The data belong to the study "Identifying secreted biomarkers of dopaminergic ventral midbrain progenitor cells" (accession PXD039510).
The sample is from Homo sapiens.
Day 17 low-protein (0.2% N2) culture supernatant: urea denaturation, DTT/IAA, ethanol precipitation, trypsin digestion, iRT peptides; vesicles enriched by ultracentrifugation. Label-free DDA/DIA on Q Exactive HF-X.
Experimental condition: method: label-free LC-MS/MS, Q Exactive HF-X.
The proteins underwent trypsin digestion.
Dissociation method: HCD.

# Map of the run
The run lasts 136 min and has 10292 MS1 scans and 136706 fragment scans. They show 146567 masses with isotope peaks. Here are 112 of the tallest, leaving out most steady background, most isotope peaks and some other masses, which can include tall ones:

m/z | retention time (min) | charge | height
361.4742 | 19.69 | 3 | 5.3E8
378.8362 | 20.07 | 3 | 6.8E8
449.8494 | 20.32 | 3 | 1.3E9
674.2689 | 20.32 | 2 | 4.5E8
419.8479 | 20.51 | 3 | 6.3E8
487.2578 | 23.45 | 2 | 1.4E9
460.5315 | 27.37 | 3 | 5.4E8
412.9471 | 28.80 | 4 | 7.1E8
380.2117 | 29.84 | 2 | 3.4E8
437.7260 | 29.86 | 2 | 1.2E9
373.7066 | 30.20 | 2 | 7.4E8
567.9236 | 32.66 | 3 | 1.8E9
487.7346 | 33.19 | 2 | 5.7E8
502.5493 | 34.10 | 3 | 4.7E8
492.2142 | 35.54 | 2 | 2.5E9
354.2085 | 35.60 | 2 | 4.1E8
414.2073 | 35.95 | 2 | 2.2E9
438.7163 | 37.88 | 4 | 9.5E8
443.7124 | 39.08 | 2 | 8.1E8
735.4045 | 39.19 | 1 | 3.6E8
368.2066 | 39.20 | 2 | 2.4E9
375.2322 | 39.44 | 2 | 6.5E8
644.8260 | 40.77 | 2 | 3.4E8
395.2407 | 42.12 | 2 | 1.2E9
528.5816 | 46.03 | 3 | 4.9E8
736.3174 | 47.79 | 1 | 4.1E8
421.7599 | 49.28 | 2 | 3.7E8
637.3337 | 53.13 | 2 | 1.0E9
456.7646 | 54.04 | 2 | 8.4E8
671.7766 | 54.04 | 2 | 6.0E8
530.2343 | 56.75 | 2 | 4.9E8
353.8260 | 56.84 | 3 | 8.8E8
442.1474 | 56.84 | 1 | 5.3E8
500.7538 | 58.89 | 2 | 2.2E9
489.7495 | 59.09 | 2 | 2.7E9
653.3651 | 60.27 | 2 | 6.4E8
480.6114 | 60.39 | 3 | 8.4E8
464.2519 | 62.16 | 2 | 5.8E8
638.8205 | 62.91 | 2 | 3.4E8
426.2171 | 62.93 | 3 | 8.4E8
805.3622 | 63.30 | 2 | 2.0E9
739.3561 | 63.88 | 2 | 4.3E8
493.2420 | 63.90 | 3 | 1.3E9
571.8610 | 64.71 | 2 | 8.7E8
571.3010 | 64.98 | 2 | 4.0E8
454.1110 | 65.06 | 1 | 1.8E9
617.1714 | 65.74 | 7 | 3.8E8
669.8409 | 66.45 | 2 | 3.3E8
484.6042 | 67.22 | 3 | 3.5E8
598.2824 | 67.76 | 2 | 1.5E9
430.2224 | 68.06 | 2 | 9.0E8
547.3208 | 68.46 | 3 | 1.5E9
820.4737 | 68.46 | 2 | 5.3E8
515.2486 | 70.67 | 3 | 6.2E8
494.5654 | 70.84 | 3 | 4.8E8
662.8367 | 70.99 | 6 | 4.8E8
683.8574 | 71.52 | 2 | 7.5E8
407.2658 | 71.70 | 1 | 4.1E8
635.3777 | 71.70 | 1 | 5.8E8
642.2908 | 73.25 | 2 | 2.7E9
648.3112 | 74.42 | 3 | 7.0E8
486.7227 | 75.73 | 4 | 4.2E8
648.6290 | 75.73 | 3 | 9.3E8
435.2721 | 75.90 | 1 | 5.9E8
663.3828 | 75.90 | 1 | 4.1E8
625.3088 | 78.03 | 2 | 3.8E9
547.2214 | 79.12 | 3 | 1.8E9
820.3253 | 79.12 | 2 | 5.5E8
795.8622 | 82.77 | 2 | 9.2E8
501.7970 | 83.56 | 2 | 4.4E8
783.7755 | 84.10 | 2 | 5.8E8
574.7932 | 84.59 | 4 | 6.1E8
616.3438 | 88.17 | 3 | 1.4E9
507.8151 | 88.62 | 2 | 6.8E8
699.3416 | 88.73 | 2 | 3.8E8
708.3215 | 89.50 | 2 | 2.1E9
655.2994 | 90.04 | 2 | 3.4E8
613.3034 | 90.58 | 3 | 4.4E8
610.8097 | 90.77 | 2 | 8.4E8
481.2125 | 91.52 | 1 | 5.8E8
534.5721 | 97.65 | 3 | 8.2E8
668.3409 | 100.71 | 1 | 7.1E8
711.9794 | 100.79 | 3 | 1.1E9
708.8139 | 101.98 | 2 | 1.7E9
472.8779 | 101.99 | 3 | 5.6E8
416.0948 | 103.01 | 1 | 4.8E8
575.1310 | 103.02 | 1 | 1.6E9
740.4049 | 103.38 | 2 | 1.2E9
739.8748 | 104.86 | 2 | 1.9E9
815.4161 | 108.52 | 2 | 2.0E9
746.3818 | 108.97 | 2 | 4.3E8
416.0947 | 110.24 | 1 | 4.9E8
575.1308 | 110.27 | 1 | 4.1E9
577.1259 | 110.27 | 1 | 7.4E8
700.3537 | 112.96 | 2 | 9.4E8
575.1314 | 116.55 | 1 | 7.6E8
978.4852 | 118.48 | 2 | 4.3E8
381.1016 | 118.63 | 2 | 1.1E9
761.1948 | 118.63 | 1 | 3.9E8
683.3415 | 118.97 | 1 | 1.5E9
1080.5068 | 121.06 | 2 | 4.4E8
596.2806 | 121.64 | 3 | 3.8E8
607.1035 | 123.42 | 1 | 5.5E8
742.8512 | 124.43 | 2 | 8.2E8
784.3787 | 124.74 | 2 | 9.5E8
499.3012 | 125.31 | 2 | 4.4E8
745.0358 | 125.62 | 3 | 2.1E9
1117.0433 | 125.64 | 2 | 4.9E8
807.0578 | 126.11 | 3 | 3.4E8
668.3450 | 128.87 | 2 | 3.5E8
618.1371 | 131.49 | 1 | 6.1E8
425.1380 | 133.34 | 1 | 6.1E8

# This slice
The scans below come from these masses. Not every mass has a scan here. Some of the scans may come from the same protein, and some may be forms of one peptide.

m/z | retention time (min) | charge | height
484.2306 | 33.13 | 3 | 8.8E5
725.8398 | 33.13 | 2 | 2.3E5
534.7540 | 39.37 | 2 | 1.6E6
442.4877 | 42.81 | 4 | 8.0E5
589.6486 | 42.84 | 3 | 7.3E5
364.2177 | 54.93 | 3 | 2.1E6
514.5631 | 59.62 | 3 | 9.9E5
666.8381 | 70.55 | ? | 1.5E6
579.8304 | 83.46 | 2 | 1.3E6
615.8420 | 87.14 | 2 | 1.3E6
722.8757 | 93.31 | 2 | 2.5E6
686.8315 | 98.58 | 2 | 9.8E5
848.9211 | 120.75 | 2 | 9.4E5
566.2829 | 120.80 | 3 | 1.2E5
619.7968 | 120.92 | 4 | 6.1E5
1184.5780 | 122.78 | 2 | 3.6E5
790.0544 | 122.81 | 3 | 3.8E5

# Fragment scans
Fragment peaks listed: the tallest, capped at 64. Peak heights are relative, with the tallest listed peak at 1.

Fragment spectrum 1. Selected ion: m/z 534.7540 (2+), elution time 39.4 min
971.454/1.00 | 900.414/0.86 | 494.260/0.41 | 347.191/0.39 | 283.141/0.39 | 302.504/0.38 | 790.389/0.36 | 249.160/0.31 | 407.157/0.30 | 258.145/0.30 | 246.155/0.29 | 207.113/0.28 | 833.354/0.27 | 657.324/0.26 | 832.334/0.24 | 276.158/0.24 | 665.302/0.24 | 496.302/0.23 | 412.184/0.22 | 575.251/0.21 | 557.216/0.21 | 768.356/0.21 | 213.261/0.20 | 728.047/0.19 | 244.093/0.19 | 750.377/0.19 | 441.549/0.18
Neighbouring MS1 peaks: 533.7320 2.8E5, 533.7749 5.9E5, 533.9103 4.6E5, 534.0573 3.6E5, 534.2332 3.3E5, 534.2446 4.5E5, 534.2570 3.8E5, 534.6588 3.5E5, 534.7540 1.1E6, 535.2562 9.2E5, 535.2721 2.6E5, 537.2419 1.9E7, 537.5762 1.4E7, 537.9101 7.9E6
Peptide matches:
1. PANEYFAEK	0.99
From: A disintegrin and metalloproteinase with thrombospondin motifs 7 (ADAMTS7, Q9UKP4)
Peak annotations: y8 971.454 | y7 900.414 | y4 494.260 | y3 347.191 | b3 283.141 | internal NEY 407.157 | y2-H2O 258.145 | y5 657.324 | y2 276.158 | b4 412.184 | b5 575.251 | y6-H2O 768.356 | internal NE 244.093

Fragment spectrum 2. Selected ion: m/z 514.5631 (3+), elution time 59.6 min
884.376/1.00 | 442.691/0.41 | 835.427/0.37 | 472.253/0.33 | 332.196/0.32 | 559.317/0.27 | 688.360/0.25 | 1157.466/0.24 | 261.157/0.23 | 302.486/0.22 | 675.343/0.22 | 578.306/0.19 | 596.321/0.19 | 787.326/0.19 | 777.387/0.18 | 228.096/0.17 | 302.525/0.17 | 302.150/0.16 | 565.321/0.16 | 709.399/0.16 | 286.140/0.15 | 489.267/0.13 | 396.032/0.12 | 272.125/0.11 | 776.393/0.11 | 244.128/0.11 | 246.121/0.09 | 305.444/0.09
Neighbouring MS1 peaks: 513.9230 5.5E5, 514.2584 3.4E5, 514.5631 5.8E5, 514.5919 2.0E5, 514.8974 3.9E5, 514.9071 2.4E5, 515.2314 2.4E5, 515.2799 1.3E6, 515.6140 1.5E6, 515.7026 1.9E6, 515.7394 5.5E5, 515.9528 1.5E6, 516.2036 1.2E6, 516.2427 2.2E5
Peptide matches:
1. DAVVDGTPC(cys)YQVR	0.40
From: A disintegrin and metalloproteinase with thrombospondin motifs 7 (ADAMTS7, Q9UKP4), if the peptide is right
Peak annotations: y6 884.376 | y6(2+) 442.691 | y9 1157.466 | y5 787.326 | b3 286.140 | internal VDG 272.125

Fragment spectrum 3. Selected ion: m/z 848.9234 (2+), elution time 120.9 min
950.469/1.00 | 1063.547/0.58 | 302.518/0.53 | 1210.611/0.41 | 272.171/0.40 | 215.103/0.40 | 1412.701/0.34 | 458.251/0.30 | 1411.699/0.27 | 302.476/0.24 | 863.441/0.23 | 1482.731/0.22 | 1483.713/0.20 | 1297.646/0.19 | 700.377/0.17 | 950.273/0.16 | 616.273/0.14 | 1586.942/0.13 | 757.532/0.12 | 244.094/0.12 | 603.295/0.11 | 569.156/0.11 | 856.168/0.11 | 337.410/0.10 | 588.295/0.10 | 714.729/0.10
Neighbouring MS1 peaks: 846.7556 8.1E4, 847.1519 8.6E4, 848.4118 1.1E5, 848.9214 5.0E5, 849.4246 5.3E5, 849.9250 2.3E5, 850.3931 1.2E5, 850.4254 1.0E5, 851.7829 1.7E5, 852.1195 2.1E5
Peptide matches:
1. VDAGGSFLSYELWPR	0.99
From: A disintegrin and metalloproteinase with thrombospondin motifs 7 (ADAMTS7, Q9UKP4)
Peak annotations: y7 950.469 | y8 1063.547 | y9 1210.611 | y2 272.171 | b2 215.103 | y12 isotope 1412.701 | y3 458.251 | y12 1411.699 | y6 863.441 | y13 1482.731 | y10 1297.646 | y5 700.377 | b7-H2O 616.273 | internal DAG 244.094

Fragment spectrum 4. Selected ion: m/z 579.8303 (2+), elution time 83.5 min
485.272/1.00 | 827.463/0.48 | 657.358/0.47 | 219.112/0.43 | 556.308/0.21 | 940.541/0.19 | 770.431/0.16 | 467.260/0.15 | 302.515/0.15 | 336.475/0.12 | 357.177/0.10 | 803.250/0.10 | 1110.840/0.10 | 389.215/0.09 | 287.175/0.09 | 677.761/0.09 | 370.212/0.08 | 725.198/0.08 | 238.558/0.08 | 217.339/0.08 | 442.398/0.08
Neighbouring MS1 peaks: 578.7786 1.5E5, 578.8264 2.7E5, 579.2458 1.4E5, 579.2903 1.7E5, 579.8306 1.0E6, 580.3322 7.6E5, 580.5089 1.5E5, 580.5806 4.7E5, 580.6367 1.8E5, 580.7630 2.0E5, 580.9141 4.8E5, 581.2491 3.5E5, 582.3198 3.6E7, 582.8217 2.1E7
Peptide matches:
1. AFLGLTAPPGSK	0.99
From: Adapter SH3BGRL (SH3BGRL, O75368)
Peak annotations: y5 485.272 | y9 827.463 | y7 657.358 | b2 219.112 | y6 556.308 | y10 940.541 | y8 770.431 | y5-H2O 467.260 | b4 389.215 | y4-H2O 370.212

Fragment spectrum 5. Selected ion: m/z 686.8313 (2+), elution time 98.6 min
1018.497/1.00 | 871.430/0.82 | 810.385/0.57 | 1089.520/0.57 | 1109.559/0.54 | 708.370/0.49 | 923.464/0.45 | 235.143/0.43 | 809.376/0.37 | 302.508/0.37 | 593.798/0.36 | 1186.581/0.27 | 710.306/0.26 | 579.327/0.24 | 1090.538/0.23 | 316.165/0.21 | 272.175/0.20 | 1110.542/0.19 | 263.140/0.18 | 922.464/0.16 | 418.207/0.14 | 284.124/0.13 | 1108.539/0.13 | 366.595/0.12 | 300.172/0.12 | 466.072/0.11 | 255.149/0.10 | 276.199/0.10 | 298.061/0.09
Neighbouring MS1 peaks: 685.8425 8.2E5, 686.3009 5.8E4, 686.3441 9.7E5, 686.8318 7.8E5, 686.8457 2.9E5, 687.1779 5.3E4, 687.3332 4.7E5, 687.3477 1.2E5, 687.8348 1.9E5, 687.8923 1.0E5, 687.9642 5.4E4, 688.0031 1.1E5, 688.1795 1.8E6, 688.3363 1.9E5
Peptide matches:
1. DAPAFYELQYR	0.99
From: A disintegrin and metalloproteinase with thrombospondin motifs 7 (ADAMTS7, Q9UKP4)
Peak annotations: y7 1018.497 | y6 871.430 | y8 1089.520 | y5 708.370 | y9(2+) 593.798 | y9 1186.581 | y4 579.327 | internal PAF 316.165 | b3 284.124

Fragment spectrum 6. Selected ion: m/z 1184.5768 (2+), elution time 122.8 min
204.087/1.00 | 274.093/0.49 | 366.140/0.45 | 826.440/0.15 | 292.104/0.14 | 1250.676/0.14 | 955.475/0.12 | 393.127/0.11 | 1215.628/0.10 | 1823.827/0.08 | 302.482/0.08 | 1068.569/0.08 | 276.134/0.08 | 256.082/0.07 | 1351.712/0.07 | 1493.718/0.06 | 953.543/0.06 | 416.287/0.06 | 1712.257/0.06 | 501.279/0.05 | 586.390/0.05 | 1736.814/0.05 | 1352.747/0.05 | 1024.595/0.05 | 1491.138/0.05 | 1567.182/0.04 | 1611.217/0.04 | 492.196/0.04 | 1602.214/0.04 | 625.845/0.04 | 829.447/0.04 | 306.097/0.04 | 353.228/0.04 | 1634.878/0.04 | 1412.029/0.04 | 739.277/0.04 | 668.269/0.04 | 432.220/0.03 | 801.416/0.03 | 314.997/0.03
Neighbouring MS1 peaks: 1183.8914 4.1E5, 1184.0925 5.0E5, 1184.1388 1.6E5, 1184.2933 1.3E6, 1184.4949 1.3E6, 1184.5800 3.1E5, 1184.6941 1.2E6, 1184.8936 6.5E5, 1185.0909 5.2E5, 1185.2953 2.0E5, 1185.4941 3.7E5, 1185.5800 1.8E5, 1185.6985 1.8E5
Peptide matches:
1. GVFQLSNEDYFIEPLDSAPAR	0.90
From: A disintegrin and metalloproteinase with thrombospondin motifs 7 (ADAMTS7, Q9UKP4)
Peak annotations: y8 826.440 | y9 955.475 | y11 1215.628 | y16 1823.827 | y10 1068.569 | y13 1493.718 | y5 501.279 | y15 1736.814 | b4 432.220

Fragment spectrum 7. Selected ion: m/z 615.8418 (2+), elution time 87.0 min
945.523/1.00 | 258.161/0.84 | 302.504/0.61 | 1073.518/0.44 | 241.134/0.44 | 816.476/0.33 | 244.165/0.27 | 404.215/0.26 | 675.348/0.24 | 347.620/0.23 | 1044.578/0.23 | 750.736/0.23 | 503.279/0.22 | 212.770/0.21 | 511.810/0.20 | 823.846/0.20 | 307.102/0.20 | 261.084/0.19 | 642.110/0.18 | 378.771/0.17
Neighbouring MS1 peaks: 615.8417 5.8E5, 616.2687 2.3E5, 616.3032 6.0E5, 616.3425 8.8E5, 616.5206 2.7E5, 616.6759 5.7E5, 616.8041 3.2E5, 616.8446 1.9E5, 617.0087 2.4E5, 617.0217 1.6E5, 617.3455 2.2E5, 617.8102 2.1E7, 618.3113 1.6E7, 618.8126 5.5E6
Peptide matches:
1. WVETLVVADAK	0.99
From: A disintegrin and metalloproteinase with thrombospondin motifs 7 (ADAMTS7, Q9UKP4)
Peak annotations: y9 945.523 | a2 258.161 | y8 816.476 | y4 404.215 | y10 1044.578 | y5 503.279

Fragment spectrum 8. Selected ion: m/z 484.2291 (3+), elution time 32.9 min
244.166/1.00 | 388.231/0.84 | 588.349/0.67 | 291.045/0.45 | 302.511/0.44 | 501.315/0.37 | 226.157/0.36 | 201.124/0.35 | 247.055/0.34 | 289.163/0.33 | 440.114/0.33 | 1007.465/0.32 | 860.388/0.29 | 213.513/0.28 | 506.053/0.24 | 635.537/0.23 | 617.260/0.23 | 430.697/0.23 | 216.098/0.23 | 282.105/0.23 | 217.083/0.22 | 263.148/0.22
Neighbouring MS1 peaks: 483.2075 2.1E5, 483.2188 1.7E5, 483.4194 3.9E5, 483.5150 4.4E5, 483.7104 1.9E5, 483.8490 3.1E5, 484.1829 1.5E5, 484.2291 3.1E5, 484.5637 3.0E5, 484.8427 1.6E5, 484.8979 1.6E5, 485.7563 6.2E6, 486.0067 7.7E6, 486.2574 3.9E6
Peptide matches:
1. TNEVFKDDEEPK	0.90
From: A disintegrin and metalloproteinase with thrombospondin motifs 7 (ADAMTS7, Q9UKP4)
Peak annotations: y2 244.166 | y8 1007.465 | y7 860.388 | y7(2+) 430.697 | b2 216.098

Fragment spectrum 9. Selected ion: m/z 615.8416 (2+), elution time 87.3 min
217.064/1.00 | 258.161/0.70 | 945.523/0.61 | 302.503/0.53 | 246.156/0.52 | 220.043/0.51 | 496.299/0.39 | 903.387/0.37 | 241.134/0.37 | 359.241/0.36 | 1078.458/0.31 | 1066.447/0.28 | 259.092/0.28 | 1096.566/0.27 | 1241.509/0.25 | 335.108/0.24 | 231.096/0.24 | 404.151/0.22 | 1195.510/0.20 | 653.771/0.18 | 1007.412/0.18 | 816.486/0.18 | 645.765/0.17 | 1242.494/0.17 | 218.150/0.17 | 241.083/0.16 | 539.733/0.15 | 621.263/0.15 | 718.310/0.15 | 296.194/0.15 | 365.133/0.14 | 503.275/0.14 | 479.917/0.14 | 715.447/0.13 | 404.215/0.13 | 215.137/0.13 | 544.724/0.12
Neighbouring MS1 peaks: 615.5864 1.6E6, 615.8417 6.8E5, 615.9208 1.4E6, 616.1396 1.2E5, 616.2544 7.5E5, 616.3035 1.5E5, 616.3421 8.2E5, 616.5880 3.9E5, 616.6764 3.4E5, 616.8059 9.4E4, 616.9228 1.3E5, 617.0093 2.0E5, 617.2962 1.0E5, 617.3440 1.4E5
The same precursor as scan 7 and at about the same time. Shared peaks include that scan's y4, y5, y8 and y9.
Peptide matches:
1. WVETLVVADAK	0.99
From: A disintegrin and metalloproteinase with thrombospondin motifs 7 (ADAMTS7, Q9UKP4)
Peak annotations: a2 258.161 | y9 945.523 | y8 816.486 | y2 218.150 | y5 503.275 | y7 715.447 | y4 404.215

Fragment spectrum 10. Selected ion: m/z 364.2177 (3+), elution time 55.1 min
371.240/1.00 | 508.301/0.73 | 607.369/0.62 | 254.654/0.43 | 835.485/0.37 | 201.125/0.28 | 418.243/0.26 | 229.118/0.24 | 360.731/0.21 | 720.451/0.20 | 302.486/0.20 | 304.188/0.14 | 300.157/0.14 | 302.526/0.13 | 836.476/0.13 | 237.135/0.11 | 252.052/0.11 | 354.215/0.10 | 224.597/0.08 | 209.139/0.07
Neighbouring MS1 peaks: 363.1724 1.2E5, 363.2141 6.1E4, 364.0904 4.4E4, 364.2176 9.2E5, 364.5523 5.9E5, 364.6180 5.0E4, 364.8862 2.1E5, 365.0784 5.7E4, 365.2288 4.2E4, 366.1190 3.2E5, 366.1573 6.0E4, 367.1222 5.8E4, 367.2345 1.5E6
Peptide matches:
1. AALDIVHPVR	0.99
From: A disintegrin and metalloproteinase with thrombospondin motifs 7 (ADAMTS7, Q9UKP4)
Peak annotations: y3 371.240 | y4 508.301 | y5 607.369 | y4(2+) 254.654 | y7 835.485 | internal LD-CO 201.125 | y7(2+) 418.243 | internal LD 229.118 | y6(2+) 360.731 | y6 720.451 | y5(2+) 304.188 | internal ALD 300.157 | internal VH 237.135 | y3-NH3 354.215 | internal VH-CO 209.139

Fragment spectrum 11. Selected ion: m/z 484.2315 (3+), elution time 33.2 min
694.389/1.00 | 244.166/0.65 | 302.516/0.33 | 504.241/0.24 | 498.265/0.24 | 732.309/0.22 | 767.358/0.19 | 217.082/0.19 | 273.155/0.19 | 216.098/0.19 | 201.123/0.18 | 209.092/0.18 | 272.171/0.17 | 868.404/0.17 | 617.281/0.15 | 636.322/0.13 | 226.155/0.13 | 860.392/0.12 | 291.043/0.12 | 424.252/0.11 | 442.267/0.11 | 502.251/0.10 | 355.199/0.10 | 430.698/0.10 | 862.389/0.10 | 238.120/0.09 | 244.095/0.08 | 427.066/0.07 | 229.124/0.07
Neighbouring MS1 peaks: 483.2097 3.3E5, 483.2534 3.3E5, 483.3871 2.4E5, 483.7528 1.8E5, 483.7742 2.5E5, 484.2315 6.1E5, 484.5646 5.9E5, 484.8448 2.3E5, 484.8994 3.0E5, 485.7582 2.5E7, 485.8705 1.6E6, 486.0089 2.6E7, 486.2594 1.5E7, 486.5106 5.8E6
The same precursor as scan 8 and at about the same time. Shared peaks include scan 8's b2, y2, y7 and y7(2+).
Peptide matches:
1. TNEVFKDDEEPK	0.90
From: A disintegrin and metalloproteinase with thrombospondin motifs 7 (ADAMTS7, Q9UKP4)
Peak annotations: y2 244.166 | y8(2+) 504.241 | y6 732.309 | b2 216.098 | y5 617.281 | y2-H2O 226.155 | y7 860.392 | y4 502.251 | y3-H2O 355.199 | y7(2+) 430.698

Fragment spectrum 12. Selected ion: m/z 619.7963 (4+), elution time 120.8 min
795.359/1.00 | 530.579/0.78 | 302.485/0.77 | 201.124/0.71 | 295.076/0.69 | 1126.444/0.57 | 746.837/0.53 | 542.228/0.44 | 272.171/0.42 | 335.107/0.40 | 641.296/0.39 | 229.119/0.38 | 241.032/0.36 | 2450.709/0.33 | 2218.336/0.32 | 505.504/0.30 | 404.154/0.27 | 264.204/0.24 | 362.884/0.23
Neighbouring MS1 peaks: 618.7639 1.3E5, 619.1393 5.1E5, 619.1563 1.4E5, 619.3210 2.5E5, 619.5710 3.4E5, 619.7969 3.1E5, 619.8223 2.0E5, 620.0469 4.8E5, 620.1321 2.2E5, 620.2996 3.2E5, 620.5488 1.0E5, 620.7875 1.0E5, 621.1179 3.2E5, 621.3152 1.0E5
Peptide matches:
1. DIIDFPSVPPGVLYDVSHQC(cys)R	0.35
From: A disintegrin and metalloproteinase with thrombospondin motifs 7 (ADAMTS7, Q9UKP4), if the peptide is right
Peak annotations: y13(2+) 795.359 | y13(3+) 530.579 | a2 201.124 | y8 1126.444 | y12(2+) 746.837 | b2 229.119

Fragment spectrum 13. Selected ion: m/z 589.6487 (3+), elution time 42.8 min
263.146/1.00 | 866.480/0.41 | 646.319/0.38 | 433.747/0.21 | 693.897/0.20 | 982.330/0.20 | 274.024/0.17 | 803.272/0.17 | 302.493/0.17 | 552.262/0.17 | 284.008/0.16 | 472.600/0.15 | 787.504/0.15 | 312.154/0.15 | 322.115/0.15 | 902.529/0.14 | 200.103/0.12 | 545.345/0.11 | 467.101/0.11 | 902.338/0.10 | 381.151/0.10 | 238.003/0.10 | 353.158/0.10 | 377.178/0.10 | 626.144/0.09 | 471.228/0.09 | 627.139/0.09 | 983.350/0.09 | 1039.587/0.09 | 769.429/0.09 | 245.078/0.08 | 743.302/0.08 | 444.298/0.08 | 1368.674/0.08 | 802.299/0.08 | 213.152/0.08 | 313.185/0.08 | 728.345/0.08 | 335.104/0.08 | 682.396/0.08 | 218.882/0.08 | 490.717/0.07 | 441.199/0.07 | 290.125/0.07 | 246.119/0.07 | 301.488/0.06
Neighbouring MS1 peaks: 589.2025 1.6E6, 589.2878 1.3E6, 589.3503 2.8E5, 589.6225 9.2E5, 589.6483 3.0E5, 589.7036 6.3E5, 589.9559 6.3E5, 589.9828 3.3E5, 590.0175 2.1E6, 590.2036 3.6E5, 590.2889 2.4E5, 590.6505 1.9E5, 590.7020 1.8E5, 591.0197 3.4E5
Peptide matches:
1. GDAHPLHHDTAILLTR	0.90
From: A disintegrin and metalloproteinase with thrombospondin motifs 7 (ADAMTS7, Q9UKP4)
Peak annotations: y12(2+) 693.897 | y7 787.504 | y8 902.529 | b4 381.151 | a4 353.158 | y9 1039.587 | b7 728.345 | b9(2+) 490.717

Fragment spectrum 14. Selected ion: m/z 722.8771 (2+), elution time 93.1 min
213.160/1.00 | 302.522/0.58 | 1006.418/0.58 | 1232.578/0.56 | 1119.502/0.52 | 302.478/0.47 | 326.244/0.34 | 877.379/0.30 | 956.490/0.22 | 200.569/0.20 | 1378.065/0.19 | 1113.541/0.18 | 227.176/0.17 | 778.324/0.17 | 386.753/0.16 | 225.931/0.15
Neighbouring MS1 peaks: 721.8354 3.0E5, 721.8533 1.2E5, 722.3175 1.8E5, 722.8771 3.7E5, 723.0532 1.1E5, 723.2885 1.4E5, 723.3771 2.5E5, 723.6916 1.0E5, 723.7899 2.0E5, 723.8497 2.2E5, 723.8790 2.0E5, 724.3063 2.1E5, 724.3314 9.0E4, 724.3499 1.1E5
Peptide matches:
1. LVLLEDEEEDLK	0.90
From: A disintegrin and metalloproteinase with thrombospondin motifs 7 (ADAMTS7, Q9UKP4)
Peak annotations: b2 213.160 | y8 1006.418 | y10 1232.578 | y9 1119.502 | b3 326.244 | y7 877.379 | internal LL 227.176

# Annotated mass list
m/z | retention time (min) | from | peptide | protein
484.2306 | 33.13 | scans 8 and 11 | TNEVFKDDEEPK | ADAMTS7
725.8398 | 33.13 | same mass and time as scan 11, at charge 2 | TNEVFKDDEEPK | ADAMTS7
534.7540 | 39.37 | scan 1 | PANEYFAEK | ADAMTS7
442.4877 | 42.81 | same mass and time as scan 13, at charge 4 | GDAHPLHHDTAILLTR | ADAMTS7
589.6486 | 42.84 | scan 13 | GDAHPLHHDTAILLTR | ADAMTS7
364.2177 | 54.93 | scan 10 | AALDIVHPVR | ADAMTS7
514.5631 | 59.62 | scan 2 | DAVVDGTPC(cys)YQVR (only a guess) | ADAMTS7, if the peptide is right
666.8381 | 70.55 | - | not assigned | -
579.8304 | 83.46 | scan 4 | AFLGLTAPPGSK | SH3BGRL
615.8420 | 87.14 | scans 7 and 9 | WVETLVVADAK | ADAMTS7
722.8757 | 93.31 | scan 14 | LVLLEDEEEDLK | ADAMTS7
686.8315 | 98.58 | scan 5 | DAPAFYELQYR | ADAMTS7
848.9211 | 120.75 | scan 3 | VDAGGSFLSYELWPR | ADAMTS7
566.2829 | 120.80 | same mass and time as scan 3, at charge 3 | VDAGGSFLSYELWPR | ADAMTS7
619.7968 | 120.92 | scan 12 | DIIDFPSVPPGVLYDVSHQC(cys)R (only a guess) | ADAMTS7, if the peptide is right
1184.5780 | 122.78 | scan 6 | GVFQLSNEDYFIEPLDSAPAR | ADAMTS7
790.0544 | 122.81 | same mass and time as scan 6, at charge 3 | GVFQLSNEDYFIEPLDSAPAR | ADAMTS7

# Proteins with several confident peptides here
- Scans 1, 3, 5, 6, 7, 8, 9, 10, 11, 13 and 14: 9 peptides of A disintegrin and metalloproteinase with thrombospondin motifs 7 (ADAMTS7, Q9UKP4). These scans cover residues 41-65, 77-87, 154-174, 243-253, 294-305, 328-343, 635-643 and 1214-1225 of its 1686 residues. Scans 2 and 12 may belong here too.